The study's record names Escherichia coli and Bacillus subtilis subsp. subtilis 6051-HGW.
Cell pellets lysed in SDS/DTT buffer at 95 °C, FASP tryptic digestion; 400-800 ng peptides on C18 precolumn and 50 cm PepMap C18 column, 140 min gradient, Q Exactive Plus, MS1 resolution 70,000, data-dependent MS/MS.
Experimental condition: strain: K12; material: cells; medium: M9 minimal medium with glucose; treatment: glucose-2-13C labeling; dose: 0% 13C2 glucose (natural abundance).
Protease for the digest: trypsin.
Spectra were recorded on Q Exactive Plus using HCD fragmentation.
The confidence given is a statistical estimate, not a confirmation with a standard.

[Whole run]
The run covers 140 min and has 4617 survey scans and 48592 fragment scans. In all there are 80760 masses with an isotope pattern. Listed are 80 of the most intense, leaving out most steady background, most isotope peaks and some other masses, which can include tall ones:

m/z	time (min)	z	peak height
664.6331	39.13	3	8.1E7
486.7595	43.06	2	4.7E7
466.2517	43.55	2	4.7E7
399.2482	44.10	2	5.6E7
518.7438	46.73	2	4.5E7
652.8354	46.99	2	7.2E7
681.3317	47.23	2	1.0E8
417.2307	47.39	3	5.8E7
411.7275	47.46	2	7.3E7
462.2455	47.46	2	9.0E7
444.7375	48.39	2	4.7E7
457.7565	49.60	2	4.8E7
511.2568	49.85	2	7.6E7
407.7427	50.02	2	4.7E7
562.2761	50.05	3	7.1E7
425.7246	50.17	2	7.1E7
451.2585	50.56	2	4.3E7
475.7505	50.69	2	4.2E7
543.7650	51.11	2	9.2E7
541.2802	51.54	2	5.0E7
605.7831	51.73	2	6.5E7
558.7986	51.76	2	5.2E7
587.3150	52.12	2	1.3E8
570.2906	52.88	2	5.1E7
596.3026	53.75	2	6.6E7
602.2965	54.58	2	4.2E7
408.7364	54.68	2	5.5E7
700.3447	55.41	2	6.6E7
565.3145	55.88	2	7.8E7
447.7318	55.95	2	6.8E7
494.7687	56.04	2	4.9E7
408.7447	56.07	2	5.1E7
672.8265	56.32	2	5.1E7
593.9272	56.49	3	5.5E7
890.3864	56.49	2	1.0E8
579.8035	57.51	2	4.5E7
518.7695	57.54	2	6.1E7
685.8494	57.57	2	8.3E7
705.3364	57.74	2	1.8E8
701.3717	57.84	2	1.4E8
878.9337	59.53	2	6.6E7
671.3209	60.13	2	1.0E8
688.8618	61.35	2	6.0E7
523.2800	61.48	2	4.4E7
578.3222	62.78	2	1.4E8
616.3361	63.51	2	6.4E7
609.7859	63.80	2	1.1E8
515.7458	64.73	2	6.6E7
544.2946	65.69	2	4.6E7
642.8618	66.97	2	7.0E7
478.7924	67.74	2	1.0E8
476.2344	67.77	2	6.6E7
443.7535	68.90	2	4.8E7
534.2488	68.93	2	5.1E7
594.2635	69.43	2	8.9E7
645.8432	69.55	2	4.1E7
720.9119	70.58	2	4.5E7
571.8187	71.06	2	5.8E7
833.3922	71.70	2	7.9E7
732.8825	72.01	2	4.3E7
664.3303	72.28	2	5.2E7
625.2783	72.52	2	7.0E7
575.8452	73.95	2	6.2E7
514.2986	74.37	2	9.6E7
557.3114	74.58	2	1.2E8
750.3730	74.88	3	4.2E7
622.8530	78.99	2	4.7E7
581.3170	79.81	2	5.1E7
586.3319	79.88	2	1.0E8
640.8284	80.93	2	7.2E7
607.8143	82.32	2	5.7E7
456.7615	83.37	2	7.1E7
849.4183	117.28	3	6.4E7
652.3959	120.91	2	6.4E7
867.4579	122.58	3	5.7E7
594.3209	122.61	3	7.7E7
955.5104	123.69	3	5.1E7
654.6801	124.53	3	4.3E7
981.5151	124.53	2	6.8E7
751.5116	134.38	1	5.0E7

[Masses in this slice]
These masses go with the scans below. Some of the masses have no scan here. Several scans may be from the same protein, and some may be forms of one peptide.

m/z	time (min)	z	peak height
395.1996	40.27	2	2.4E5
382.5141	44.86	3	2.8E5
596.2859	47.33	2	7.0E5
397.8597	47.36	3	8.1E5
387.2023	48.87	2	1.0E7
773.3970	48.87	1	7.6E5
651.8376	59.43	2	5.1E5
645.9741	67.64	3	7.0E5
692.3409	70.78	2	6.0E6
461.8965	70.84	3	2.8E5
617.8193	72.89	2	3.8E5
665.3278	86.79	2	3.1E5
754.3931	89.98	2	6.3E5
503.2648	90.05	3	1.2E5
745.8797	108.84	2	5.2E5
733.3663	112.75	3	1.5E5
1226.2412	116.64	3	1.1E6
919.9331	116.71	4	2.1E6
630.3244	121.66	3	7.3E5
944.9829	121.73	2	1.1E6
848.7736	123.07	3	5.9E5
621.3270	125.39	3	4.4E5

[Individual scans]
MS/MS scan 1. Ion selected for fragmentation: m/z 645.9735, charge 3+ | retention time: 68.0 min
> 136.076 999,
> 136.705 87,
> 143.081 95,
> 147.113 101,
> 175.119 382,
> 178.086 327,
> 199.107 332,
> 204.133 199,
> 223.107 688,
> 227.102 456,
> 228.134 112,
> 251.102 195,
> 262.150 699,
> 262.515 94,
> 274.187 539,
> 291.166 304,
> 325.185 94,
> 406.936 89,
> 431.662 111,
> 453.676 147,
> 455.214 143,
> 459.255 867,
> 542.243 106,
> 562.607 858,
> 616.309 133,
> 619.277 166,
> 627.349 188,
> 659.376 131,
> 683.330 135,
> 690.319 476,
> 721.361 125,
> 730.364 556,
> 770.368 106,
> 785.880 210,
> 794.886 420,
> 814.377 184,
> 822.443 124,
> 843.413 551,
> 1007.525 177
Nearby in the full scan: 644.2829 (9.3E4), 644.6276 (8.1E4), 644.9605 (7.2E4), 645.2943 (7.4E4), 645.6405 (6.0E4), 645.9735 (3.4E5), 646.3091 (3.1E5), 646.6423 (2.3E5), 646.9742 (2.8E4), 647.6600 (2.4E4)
Likeliest peptide: YSPELDSHGQYSLPASGK (confidence 99%)
Ions assigned:
147.113 → y1+
204.133 → y2+
291.166 → y3+
459.255 → y5+
659.376 → y7+
822.443 → y8+
1007.525 → y10+
616.309 → y12++
730.364 → y14++
794.886 → y15++
843.413 → y16++
562.607 → y16+++
251.102 → b2+
721.361 → y14-H2O++
785.880 → y15-H2O++
814.377 → b15-H2O++
223.107 → a2+
199.107 → int. PE-CO
227.102 → int. PE
455.214 → int. PELD
542.243 → int. PELDS
136.076 → immonium Y

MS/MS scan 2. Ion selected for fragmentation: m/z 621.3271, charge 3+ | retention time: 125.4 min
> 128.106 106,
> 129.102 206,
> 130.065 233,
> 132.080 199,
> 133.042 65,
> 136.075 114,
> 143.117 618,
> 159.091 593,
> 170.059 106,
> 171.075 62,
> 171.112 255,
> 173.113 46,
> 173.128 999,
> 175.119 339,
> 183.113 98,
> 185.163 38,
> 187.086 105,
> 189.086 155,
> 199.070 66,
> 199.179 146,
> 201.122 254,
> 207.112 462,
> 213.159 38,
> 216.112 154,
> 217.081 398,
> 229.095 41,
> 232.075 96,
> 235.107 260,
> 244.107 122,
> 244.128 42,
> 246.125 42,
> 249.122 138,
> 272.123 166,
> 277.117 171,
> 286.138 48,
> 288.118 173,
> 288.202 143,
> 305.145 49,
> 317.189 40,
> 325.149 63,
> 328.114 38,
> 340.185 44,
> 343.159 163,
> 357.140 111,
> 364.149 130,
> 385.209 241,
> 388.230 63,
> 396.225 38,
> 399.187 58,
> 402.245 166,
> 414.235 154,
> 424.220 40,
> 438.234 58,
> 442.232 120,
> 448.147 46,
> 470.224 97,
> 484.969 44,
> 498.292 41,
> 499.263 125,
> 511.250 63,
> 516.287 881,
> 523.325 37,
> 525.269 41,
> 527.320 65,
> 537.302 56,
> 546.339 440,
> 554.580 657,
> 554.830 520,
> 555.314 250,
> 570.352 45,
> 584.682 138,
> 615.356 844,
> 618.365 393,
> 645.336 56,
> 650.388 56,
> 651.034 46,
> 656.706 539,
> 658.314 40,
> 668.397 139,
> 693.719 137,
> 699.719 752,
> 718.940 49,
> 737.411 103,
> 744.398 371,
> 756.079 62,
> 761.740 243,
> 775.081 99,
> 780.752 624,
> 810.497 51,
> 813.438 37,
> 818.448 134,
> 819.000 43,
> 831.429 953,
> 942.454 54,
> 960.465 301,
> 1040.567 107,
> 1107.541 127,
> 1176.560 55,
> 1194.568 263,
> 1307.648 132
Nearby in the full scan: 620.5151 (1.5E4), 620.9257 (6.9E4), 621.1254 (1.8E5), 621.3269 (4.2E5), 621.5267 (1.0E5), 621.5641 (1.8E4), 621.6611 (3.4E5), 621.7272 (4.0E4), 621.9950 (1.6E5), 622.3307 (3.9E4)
Likeliest peptide: GLGDVLISFESEVNNIR (confidence 99%)
Ions assigned:
175.119 → y1+
288.202 → y2+
402.245 → y3+
516.287 → y4+
615.356 → y5+
744.398 → y6+
831.429 → y7+
960.465 → y8+
1107.541 → y9+
1194.568 → y10+
1307.648 → y11+
171.112 → b2+
343.159 → b4+
442.232 → b5+
555.314 → b6+
668.397 → b7+
499.263 → y4-NH3+
942.454 → y8-H2O+
1176.560 → y10-H2O+
325.149 → b4-H2O+
424.220 → b5-H2O+
537.302 → b6-H2O+
650.388 → b7-H2O+
737.411 → b8-H2O+
143.117 → a2+
414.235 → a5+
527.320 → a6+
272.123 → int. GDV
286.138 → int. LGD
364.149 → int. SFE
385.209 → int. LGDV

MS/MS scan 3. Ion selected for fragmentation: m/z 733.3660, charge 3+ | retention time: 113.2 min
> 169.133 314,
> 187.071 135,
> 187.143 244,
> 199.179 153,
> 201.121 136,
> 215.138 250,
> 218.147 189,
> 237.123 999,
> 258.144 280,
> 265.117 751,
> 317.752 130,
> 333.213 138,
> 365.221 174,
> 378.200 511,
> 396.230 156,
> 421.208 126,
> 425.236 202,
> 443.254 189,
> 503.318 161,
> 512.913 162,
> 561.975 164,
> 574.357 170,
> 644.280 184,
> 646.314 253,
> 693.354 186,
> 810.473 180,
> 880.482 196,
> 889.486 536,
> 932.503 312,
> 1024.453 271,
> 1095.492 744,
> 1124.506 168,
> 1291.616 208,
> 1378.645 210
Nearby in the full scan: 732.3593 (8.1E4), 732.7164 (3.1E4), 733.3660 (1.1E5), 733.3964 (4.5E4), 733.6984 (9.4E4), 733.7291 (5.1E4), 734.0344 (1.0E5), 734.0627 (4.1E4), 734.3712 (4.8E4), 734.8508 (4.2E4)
Likeliest peptide: TYLVTLESPVADDTAEQFAK (confidence 90%)
Ions assigned:
218.147 → y2+
365.221 → y3+
693.354 → y6+
1024.453 → y9+
1095.492 → y10+
1291.616 → y12+
646.314 → y12++
1378.645 → y13+
265.117 → b2+
378.200 → b3+
201.121 → y2-NH3+
237.123 → a2+
187.071 → int. AD
187.143 → int. TL-CO
215.138 → int. TL

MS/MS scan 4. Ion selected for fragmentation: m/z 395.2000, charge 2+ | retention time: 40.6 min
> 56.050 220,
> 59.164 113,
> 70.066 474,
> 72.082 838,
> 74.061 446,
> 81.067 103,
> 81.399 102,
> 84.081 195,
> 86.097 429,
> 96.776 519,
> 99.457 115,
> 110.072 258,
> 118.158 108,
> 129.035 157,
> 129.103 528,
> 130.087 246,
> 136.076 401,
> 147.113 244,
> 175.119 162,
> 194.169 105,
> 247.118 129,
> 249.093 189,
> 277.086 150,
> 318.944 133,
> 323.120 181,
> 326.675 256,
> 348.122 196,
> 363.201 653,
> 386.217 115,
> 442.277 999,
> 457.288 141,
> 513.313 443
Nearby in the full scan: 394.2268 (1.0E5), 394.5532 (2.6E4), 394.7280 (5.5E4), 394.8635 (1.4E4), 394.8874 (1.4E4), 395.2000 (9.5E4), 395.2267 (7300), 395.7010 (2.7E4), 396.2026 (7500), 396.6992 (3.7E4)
Likeliest peptide: M[Oxidation]EAPAVR (confidence 95%)
Ions assigned:
175.119 → y1+
442.277 → y4+
513.313 → y5+
277.086 → b2+
348.122 → b3+
249.093 → a2+
363.201 → precursor-CH4SO++
70.066 → immonium P
72.082 → immonium V

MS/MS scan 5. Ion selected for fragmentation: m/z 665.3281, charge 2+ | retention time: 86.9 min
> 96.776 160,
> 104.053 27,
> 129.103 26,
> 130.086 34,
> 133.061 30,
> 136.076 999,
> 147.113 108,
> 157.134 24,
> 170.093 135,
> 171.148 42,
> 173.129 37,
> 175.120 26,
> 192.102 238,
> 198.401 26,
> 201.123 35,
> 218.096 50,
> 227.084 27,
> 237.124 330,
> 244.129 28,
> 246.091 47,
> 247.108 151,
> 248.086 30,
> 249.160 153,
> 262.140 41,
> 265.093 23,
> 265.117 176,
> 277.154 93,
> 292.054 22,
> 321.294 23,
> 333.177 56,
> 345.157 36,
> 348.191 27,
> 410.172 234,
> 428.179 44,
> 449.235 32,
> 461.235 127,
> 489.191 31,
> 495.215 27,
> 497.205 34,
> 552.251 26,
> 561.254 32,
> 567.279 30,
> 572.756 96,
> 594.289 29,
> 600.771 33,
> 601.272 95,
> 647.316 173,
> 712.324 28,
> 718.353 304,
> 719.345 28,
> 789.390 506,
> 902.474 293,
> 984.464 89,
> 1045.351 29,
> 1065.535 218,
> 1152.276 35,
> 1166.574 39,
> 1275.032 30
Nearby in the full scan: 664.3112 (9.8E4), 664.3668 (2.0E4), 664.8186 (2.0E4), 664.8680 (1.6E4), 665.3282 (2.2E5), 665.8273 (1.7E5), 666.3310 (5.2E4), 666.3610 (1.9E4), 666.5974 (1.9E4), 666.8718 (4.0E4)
Likeliest peptide: YTYLAAWGAADK (confidence 99%)
Ions assigned:
147.113 → y1+
262.140 → y2+
333.177 → y3+
461.235 → y5+
647.316 → y6+
718.353 → y7+
789.390 → y8+
902.474 → y9+
1065.535 → y10+
1166.574 → y11+
265.117 → b2+
428.179 → b3+
129.103 → y1-H2O+
130.086 → y1-NH3+
244.129 → y2-H2O+
247.108 → b2-H2O+
410.172 → b3-H2O+
594.289 → b5-H2O+
237.124 → a2+
249.160 → int. YL-CO
277.154 → int. YL
348.191 → int. YLA
136.076 → immonium Y

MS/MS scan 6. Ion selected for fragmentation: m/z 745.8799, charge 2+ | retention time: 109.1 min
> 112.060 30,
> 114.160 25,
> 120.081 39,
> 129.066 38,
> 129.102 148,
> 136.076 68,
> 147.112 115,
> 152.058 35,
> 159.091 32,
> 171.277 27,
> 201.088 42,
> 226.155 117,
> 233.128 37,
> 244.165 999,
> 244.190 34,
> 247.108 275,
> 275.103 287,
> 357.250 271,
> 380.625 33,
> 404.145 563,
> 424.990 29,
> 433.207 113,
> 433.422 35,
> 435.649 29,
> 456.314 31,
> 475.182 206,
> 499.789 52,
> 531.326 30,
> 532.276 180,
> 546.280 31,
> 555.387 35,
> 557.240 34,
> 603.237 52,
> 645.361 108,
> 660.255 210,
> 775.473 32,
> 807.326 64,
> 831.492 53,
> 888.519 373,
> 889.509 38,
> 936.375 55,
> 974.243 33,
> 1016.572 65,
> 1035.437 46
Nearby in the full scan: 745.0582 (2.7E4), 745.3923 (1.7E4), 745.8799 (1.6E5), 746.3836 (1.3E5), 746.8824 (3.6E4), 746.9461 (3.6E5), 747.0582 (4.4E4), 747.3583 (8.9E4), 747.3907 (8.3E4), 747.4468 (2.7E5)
Likeliest peptide: [Gln->pyro-Glu]-QYEAQGFEVVIPK (confidence 99%)
Ions assigned:
147.112 → y1+
244.165 → y2+
357.250 → y3+
456.314 → y4+
555.387 → y5+
831.492 → y7+
888.519 → y8+
1016.572 → y9+
275.103 → b2+
404.145 → b3+
475.182 → b4+
603.237 → b5+
660.255 → b6+
807.326 → b7+
936.375 → b8+
1035.437 → b9+
129.102 → y1-H2O+
226.155 → y2-H2O+
499.789 → y9-H2O++
247.108 → a2+
201.088 → int. EA
433.207 → int. GFEV
120.081 → immonium F
136.076 → immonium Y

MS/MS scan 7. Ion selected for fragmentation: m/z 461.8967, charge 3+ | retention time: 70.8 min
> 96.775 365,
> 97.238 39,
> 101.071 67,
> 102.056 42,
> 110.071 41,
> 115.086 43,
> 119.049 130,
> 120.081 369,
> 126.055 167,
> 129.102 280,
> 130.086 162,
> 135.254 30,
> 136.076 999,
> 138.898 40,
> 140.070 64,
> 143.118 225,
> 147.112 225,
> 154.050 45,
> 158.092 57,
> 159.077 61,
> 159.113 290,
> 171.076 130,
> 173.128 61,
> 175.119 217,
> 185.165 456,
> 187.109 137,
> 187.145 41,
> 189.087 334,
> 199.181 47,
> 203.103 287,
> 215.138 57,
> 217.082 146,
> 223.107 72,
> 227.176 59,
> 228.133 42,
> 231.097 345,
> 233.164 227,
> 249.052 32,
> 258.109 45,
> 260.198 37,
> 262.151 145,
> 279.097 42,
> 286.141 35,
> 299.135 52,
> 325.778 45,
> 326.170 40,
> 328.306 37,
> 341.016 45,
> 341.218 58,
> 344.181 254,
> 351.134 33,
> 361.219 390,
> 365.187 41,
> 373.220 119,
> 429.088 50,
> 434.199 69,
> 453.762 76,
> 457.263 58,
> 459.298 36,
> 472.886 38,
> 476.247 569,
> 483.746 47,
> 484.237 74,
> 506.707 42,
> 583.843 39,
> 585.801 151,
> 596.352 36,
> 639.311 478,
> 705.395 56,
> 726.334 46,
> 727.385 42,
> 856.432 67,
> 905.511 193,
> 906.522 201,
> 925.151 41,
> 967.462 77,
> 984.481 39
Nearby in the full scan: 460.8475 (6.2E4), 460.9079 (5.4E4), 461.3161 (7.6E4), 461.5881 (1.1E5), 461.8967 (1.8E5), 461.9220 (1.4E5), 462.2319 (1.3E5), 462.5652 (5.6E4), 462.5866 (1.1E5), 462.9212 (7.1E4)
Likeliest peptide: TELLNSSYDVSR (confidence 99%)
Ions assigned:
175.119 → y1+
262.151 → y2+
361.219 → y3+
476.247 → y4+
639.311 → y5+
726.334 → y6+
231.097 → b2+
344.181 → b3+
457.263 → b4+
158.092 → y1-NH3+
326.170 → b3-H2O+
203.103 → a2+
341.218 → int. LLN
102.056 → immonium E
136.076 → immonium Y

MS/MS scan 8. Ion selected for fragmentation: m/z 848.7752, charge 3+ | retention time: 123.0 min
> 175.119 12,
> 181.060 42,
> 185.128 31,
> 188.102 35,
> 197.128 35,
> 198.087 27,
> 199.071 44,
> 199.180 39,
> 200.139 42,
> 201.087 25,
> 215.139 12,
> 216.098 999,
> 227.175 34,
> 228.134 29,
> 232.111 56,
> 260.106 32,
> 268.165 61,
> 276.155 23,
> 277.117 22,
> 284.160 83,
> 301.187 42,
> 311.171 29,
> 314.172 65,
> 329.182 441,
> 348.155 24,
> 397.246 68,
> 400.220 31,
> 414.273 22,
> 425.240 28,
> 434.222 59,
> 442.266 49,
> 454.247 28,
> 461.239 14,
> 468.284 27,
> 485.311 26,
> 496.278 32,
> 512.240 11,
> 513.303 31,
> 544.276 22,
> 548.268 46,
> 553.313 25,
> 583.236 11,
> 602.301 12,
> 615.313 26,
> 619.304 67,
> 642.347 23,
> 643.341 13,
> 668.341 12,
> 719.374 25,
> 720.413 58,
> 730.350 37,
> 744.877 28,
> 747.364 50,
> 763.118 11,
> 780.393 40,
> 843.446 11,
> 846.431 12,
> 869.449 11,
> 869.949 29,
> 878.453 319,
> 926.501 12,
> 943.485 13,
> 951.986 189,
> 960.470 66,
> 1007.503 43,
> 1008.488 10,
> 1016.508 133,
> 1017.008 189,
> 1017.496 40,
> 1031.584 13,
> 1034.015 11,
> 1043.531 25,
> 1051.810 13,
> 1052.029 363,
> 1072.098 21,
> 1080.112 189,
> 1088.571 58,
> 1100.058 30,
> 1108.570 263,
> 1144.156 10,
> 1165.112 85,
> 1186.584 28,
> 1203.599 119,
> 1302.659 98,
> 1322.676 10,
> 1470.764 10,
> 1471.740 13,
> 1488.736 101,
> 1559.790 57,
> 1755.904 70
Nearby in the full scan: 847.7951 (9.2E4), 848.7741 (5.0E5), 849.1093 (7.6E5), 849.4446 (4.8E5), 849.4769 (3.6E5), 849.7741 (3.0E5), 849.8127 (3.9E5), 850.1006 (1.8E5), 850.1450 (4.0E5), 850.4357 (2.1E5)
Likeliest peptide: TNILAEFPVAWVDKNVQANGTEK (confidence 99%)
Ions assigned:
276.155 → y2+
434.222 → y4+
548.268 → y5+
619.304 → y6+
747.364 → y7+
846.431 → y8+
960.470 → y9+
1088.571 → y10+
1203.599 → y11+
602.301 → y11++
1302.659 → y12+
1488.736 → y13+
744.877 → y13++
1559.790 → y14+
780.393 → y14++
1755.904 → y16+
878.453 → y16++
951.986 → y17++
1016.508 → y18++
1052.029 → y19++
1108.570 → y20++
1165.112 → y21++
216.098 → b2+
329.182 → b3+
442.266 → b4+
513.303 → b5+
642.347 → b6+
869.949 → y16-NH3++
1007.503 → y18-H2O++
1100.058 → y20-NH3++
198.087 → b2-H2O+
199.071 → b2-NH3+
311.171 → b3-H2O+
425.240 → b4-NH3+
496.278 → b5-NH3+
188.102 → a2+
301.187 → a3+
414.273 → a4+
485.311 → a5+
185.128 → int. LA
197.128 → int. PV
199.180 → int. IL-CO
200.139 → int. NI-CO
201.087 → int. AE
227.175 → int. IL
228.134 → int. NI
268.165 → int. PVA
277.117 → int. EF
314.172 → int. LAE
348.155 → int. AEF
454.247 → int. PVAW
461.239 → int. LAEF
553.313 → int. PVAWV
668.341 → int. PVAWVD
1017.008 → y18++ iso1

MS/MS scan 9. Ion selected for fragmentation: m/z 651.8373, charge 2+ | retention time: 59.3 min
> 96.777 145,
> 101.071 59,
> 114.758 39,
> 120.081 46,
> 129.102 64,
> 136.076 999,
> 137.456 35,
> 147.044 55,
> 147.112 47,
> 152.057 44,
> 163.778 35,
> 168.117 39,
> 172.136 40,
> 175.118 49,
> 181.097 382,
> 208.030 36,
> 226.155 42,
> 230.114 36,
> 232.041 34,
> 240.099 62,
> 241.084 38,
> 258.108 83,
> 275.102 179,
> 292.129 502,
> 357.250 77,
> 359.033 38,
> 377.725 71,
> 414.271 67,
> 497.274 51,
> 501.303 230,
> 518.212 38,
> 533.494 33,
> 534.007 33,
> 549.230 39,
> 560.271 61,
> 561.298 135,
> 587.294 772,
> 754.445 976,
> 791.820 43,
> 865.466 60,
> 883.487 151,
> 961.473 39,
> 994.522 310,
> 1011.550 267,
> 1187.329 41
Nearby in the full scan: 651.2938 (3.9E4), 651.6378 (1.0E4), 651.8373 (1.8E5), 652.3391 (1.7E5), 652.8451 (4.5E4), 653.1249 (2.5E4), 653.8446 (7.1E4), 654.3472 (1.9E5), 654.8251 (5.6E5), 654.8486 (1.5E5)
Likeliest peptide: YQQEPGVSGPLK (confidence 99%)
Ions assigned:
147.112 → y1+
357.250 → y3+
414.271 → y4+
501.303 → y5+
754.445 → y8+
377.725 → y8++
883.487 → y9+
1011.550 → y10+
292.129 → b2+
549.230 → b4+
129.102 → y1-H2O+
994.522 → y10-NH3+
497.274 → y10-H2O++
561.298 → y11-H2O++
275.102 → b2-NH3+
230.114 → int. QE-CO
240.099 → int. QE-H2O
258.108 → int. QE
101.071 → immonium Q
136.076 → immonium Y

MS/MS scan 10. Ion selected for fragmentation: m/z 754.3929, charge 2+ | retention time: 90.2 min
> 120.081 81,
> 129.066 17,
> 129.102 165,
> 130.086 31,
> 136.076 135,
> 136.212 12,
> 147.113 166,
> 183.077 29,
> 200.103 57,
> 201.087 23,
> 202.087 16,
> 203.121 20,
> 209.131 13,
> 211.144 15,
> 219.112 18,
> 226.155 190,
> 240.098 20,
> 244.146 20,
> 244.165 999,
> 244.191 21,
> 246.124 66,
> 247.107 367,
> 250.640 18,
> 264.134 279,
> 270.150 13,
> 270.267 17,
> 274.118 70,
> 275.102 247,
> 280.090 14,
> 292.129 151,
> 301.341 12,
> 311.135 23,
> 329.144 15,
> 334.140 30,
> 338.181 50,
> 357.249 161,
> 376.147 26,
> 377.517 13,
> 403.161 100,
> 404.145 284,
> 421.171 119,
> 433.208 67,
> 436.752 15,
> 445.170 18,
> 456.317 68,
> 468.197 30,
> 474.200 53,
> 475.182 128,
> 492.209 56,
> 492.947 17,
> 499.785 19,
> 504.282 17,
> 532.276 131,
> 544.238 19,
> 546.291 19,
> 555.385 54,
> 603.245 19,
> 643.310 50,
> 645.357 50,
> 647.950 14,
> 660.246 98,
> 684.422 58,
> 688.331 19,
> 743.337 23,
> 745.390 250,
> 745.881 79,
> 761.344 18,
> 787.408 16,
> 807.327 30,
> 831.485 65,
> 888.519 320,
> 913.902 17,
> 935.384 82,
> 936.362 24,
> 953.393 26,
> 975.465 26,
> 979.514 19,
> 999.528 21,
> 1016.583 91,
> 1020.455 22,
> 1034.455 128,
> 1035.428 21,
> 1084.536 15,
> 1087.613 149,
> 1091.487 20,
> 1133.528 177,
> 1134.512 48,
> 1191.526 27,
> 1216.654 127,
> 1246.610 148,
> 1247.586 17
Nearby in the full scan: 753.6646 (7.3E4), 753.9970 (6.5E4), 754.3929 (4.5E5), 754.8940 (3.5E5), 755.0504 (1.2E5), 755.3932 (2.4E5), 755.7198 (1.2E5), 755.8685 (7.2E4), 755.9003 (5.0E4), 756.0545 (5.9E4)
Relative to scan 6, the neutral mass is about 17.03 Da heavier. Shared peaks include scan 6's y1+, y2+, y3+, y4+, y5+, y8+ and y9+. Moved by the same mass: that scan's b2+ to 292.129, b3+ to 421.171, b4+ to 492.209, b8+ to 953.393.
Likeliest peptide: QYEAQGFEVVIPK (confidence 99%)
Ions assigned:
147.113 → y1+
244.165 → y2+
357.249 → y3+
456.317 → y4+
555.385 → y5+
684.422 → y6+
888.519 → y8+
1016.583 → y9+
1087.613 → y10+
1216.654 → y11+
292.129 → b2+
421.171 → b3+
492.209 → b4+
953.393 → b8+
129.102 → y1-H2O+
130.086 → y1-NH3+
226.155 → y2-H2O+
499.785 → y9-H2O++
274.118 → b2-H2O+
275.102 → b2-NH3+
403.161 → b3-H2O+
404.145 → b3-NH3+
474.200 → b4-H2O+
475.182 → b4-NH3+
603.245 → b5-NH3+
807.327 → b7-NH3+
935.384 → b8-H2O+
1034.455 → b9-H2O+
1133.528 → b10-H2O+
1134.512 → b10-NH3+
1246.610 → b11-H2O+
1247.586 → b11-NH3+
264.134 → a2+
745.390 → precursor-H2O++
745.881 → precursor-NH3++
183.077 → int. EA-H2O
200.103 → int. AQ
201.087 → int. EA
211.144 → int. IP
311.135 → int. EAQ-H2O
329.144 → int. EAQ
334.140 → int. GFE
433.208 → int. GFEV
120.081 → immonium F
136.076 → immonium Y

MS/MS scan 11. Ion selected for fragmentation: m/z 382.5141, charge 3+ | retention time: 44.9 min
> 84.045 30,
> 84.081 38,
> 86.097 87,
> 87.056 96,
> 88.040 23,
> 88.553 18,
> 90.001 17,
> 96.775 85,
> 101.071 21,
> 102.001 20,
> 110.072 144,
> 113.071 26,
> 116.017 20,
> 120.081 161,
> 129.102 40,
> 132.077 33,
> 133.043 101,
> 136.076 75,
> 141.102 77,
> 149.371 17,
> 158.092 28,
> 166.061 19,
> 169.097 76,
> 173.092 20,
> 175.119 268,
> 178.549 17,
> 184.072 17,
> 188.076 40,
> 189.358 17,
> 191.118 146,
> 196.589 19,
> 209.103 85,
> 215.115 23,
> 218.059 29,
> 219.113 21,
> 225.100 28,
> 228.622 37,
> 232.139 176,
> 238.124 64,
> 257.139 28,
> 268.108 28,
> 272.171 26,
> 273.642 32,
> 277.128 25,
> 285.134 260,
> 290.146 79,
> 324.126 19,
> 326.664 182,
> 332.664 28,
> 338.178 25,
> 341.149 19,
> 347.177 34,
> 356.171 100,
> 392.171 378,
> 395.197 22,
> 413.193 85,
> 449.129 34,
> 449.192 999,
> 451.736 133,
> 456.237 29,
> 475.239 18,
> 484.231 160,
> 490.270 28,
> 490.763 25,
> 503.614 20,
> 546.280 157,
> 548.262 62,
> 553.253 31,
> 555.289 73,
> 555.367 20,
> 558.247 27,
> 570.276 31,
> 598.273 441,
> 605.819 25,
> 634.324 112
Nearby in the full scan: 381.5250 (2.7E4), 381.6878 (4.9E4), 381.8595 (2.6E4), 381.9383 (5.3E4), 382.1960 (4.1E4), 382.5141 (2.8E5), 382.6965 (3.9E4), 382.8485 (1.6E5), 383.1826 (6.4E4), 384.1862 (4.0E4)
Likeliest peptide: FHAGANVGC[Carbamidomethyl]GR (confidence 99%)
Ions assigned:
175.119 → y1+
232.139 → y2+
392.171 → y3+
196.589 → y3++
449.192 → y4+
225.100 → y4++
548.262 → y5+
285.134 → b2+
356.171 → b3+
413.193 → b4+
484.231 → b5+
598.273 → b6+
158.092 → y1-NH3+
215.115 → y2-NH3+
188.076 → y3-NH3++
257.139 → a2+
456.237 → a5+
570.276 → a6+
209.103 → int. HA
218.059 → int. GC[Carbamidomethyl]
87.056 → immonium N
110.072 → immonium H
120.081 → immonium F
133.043 → immonium C(cam)

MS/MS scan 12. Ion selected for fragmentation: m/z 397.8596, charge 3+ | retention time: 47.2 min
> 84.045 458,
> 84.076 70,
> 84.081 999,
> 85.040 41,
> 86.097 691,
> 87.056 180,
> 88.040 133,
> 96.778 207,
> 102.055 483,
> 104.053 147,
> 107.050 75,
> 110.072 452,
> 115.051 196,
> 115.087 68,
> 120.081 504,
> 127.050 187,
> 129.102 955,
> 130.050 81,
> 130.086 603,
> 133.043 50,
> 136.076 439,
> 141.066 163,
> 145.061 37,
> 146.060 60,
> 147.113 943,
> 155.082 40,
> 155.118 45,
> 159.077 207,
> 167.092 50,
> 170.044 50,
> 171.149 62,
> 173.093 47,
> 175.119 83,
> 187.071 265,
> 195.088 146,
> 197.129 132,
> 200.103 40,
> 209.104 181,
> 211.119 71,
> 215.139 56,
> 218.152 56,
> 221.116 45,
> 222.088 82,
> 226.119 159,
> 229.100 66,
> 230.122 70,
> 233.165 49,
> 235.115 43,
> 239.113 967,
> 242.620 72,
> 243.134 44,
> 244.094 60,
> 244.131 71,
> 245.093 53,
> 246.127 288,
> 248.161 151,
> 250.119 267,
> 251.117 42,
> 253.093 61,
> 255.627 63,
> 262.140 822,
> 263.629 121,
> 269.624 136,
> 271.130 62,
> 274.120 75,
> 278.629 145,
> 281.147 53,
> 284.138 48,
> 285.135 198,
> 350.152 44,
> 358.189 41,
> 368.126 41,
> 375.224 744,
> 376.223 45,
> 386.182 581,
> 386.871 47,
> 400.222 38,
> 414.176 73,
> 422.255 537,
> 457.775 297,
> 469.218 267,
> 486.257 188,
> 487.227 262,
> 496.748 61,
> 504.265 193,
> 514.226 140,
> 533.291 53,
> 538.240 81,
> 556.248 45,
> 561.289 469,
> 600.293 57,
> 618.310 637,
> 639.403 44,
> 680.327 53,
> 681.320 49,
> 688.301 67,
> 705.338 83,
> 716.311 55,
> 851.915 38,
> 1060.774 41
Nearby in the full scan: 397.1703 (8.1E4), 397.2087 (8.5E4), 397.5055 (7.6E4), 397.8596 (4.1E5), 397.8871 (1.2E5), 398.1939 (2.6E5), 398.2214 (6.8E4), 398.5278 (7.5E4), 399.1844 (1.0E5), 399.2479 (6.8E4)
Likeliest peptide: THFTSGGELDK (confidence 99%)
Ions assigned:
147.113 → y1+
262.140 → y2+
375.224 → y3+
504.265 → y4+
561.289 → y5+
281.147 → y5++
618.310 → y6+
705.338 → y7+
239.113 → b2+
386.182 → b3+
487.227 → b4+
688.301 → b7+
129.102 → y1-H2O+
130.086 → y1-NH3+
244.131 → y2-H2O+
486.257 → y4-H2O+
600.293 → y6-H2O+
469.218 → b4-H2O+
235.115 → b4-H2O++
556.248 → b5-H2O+
278.629 → b5-H2O++
514.226 → b10-H2O++
211.119 → a2+
358.189 → a3+
87.056 → int. GG-CO
115.051 → int. GG
127.050 → int. SG-H2O
145.061 → int. SG
159.077 → int. GE-CO
187.071 → int. GE
215.139 → int. EL-CO
243.134 → int. EL
244.094 → int. GGE
285.135 → int. HF
84.045 → immonium E-H2O
84.081 → immonium K-NH3
86.097 → immonium L/I
88.040 → immonium D
102.055 → immonium E
110.072 → immonium H
120.081 → immonium F

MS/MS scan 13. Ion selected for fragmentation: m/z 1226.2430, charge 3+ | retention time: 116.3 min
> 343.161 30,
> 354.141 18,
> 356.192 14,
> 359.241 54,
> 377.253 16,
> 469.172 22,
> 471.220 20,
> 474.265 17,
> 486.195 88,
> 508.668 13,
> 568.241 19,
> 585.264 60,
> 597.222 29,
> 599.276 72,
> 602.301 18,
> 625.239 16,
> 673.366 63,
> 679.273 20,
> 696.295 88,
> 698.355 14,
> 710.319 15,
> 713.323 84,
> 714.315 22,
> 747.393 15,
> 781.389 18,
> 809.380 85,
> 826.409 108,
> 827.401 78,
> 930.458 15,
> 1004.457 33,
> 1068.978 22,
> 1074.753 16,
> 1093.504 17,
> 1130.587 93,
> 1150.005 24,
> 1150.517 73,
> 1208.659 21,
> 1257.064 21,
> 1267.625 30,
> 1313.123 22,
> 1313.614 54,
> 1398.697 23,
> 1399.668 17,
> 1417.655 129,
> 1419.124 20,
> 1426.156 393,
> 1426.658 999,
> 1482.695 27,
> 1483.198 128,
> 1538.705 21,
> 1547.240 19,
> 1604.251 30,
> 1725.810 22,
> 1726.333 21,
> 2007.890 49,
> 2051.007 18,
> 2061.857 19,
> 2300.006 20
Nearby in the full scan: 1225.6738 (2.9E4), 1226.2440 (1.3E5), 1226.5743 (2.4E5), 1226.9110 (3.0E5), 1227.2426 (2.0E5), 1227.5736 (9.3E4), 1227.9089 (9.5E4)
Likeliest peptide: VQDQNQIPELNVYQC[Carbamidomethyl]GTYQMHSLQEAQDIAR (confidence 99%)
Ions assigned:
359.241 → y3+
474.265 → y4+
673.366 → y6+
930.458 → y8+
1130.587 → y10+
1267.625 → y11+
1398.697 → y12+
2007.890 → y17+
1004.457 → y17++
1150.005 → y19++
1313.123 → y22++
1426.156 → y24++
1482.695 → y25++
343.161 → b3+
471.220 → b4+
585.264 → b5+
713.323 → b6+
826.409 → b7+
1417.655 → y24-NH3++
568.241 → b5-NH3+
696.295 → b6-NH3+
809.380 → b7-NH3+
356.192 → int. NQI
486.195 → int. QDQN
1313.614 → y22++ iso1
1426.658 → y24++ iso1

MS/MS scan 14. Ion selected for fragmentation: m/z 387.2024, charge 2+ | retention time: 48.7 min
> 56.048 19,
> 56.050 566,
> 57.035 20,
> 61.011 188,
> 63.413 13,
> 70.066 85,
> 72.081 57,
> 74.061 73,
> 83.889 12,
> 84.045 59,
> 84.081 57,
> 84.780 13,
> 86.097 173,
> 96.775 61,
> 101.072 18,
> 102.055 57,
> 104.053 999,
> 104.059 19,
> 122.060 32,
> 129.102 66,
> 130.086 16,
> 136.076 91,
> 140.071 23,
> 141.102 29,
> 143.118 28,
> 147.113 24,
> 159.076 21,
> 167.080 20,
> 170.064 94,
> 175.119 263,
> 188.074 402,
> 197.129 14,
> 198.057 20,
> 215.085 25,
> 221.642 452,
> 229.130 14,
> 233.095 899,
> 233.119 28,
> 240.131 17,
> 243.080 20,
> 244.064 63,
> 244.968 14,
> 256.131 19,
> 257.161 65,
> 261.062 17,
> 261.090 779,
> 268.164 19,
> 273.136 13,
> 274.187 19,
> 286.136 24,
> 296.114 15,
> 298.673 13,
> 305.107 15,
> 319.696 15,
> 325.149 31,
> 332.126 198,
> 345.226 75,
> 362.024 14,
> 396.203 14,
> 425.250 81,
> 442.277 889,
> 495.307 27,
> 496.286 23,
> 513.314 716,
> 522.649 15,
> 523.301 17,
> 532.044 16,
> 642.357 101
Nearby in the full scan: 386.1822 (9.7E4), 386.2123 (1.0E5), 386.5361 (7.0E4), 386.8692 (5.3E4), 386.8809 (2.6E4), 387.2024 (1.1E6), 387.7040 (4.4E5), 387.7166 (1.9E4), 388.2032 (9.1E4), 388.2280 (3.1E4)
Relative to scan 4, the neutral mass is about 16.00 Da lighter. Shared peaks include that scan's y1+, y4+ and y5+. Shifted by that mass: scan 4's b2+ to 261.090, b3+ to 332.126.
Likeliest peptide: MEAPAVR (confidence 99%)
Ions assigned:
175.119 → y1+
274.187 → y2+
345.226 → y3+
442.277 → y4+
221.642 → y4++
513.314 → y5+
257.161 → y5++
642.357 → y6+
261.090 → b2+
332.126 → b3+
425.250 → y4-NH3+
496.286 → y5-NH3+
243.080 → b2-H2O+
233.095 → a2+
268.164 → int. PAV
70.066 → immonium P
72.081 → immonium V
84.045 → immonium E-H2O
102.055 → immonium E
104.053 → immonium M

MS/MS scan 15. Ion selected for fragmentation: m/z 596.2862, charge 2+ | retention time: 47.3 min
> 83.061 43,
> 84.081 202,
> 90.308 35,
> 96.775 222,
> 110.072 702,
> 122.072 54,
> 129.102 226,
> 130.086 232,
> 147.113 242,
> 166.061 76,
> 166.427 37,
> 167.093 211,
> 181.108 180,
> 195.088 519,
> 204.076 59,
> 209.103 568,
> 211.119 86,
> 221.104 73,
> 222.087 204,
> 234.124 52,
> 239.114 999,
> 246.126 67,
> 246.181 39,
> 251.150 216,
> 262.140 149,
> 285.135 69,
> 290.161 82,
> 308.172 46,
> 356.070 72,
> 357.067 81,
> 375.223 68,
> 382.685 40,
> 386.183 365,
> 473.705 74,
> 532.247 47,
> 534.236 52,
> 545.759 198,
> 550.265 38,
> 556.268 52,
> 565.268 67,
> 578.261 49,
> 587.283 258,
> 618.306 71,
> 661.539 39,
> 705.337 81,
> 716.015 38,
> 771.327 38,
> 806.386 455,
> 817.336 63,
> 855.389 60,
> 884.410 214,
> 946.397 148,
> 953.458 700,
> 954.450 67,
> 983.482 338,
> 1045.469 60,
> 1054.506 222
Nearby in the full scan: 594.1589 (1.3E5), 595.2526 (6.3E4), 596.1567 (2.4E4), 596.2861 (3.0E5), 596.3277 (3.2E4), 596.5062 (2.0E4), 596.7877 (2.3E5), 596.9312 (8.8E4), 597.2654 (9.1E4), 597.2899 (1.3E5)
Same neutral mass as scan 12, in a different charge state and at about the same time. Shared peaks include that scan's b2+, b3+, y1+, y2+, y3+, y6+ and y7+.
Likeliest peptide: THFTSGGELDK (confidence 99%)
Ions assigned:
147.113 → y1+
262.140 → y2+
375.223 → y3+
618.306 → y6+
705.337 → y7+
806.386 → y8+
953.458 → y9+
545.759 → y10++
239.114 → b2+
386.183 → b3+
817.336 → b8+
1045.469 → b10+
129.102 → y1-H2O+
130.086 → y1-NH3+
221.104 → b2-H2O+
211.119 → a2+
587.283 → precursor-H2O++
285.135 → int. HF
84.081 → immonium K-NH3
110.072 → immonium H

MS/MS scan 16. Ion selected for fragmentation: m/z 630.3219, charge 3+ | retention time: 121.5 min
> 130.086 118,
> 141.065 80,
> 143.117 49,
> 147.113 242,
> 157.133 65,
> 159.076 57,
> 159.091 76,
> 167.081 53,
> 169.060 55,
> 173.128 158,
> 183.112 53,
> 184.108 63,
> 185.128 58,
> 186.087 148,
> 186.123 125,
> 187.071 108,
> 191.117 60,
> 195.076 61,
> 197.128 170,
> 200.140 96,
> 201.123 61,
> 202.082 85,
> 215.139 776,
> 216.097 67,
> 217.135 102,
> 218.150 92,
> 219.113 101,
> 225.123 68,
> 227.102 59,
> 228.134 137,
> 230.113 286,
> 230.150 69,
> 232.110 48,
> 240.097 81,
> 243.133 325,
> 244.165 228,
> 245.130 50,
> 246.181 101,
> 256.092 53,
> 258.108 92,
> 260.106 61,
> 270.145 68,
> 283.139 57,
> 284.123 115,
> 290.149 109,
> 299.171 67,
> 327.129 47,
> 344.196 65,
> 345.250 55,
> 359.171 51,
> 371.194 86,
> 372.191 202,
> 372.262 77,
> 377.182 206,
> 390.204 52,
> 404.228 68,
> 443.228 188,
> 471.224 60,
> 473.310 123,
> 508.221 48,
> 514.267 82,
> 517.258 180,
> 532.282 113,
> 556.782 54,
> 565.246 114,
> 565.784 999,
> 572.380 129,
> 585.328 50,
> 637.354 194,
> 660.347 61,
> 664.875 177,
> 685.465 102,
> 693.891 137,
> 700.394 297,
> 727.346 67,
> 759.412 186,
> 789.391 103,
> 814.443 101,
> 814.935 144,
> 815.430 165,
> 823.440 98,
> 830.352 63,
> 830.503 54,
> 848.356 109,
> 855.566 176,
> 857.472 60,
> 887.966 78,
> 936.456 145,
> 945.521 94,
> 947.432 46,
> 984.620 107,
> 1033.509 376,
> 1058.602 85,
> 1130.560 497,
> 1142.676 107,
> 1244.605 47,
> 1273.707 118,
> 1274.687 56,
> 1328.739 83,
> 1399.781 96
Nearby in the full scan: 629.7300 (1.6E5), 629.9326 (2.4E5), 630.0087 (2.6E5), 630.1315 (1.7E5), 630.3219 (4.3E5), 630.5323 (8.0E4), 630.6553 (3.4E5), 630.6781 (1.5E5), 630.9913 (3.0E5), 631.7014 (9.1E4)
Likeliest peptide: ELFAALNPPFEQQWAK (confidence 99%)
Ions assigned:
147.113 → y1+
218.150 → y2+
404.228 → y3+
660.347 → y5+
789.391 → y6+
936.456 → y7+
1033.509 → y8+
517.258 → y8++
1130.560 → y9+
565.784 → y9++
1244.605 → y10+
243.133 → b2+
390.204 → b3+
532.282 → b5+
130.086 → y1-NH3+
200.140 → y2-H2O+
201.123 → y2-NH3+
556.782 → y9-H2O++
225.123 → b2-H2O+
372.191 → b3-H2O+
443.228 → b4-H2O+
514.267 → b5-H2O+
215.139 → a2+
157.133 → int. AL-CO
185.128 → int. AL
191.117 → int. FA-CO
217.135 → int. PF-CO
219.113 → int. FA
228.134 → int. LN
230.113 → int. EQ-CO
240.097 → int. EQ-H2O
245.130 → int. PF
258.108 → int. EQ
290.149 → int. FAA
299.171 → int. ALN
471.224 → int. PPFE
159.091 → immonium W

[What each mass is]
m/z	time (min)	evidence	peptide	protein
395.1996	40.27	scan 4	M[Oxidation]EAPAVR	luxS
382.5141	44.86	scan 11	FHAGANVGC[Carbamidomethyl]GR	rpmA
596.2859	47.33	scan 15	THFTSGGELDK	cysP
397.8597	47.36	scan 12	THFTSGGELDK	cysP
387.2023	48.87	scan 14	MEAPAVR	luxS
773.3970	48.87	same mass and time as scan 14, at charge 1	MEAPAVR	luxS
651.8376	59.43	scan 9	YQQEPGVSGPLK	agp
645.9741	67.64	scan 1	YSPELDSHGQYSLPASGK	pliG
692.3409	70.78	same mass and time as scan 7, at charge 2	TELLNSSYDVSR	cysP
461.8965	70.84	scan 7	TELLNSSYDVSR	cysP
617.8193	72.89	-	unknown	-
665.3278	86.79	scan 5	YTYLAAWGAADK	cysP
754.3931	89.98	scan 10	QYEAQGFEVVIPK	cysP
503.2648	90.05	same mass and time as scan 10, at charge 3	QYEAQGFEVVIPK	cysP
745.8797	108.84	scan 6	[Gln->pyro-Glu]-QYEAQGFEVVIPK	cysP
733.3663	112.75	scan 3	TYLVTLESPVADDTAEQFAK	rsuA
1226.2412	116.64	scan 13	VQDQNQIPELNVYQC[Carbamidomethyl]GTYQMHSLQEAQDIAR	luxS
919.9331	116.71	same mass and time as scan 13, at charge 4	VQDQNQIPELNVYQC[Carbamidomethyl]GTYQMHSLQEAQDIAR	luxS
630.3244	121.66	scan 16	ELFAALNPPFEQQWAK	cysP
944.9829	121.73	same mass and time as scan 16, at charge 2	ELFAALNPPFEQQWAK	cysP
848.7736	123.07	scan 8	TNILAEFPVAWVDKNVQANGTEK	cysP
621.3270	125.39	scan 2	GLGDVLISFESEVNNIR	cysP

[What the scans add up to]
- Scans 2, 5, 6, 7, 8, 10, 12, 15 and 16: 7 peptides of Thiosulfate-binding protein (cysP, P16700). These scans cover residues 26-53, 160-171, 209-225, 227-262 and 321-331 of its 338 residues.
- Scans 4, 13 and 14: 2 peptides of S-ribosylhomocysteine lyase (luxS, Q8X902). These scans cover residues 14-20 and 114-144 of its 171 residues.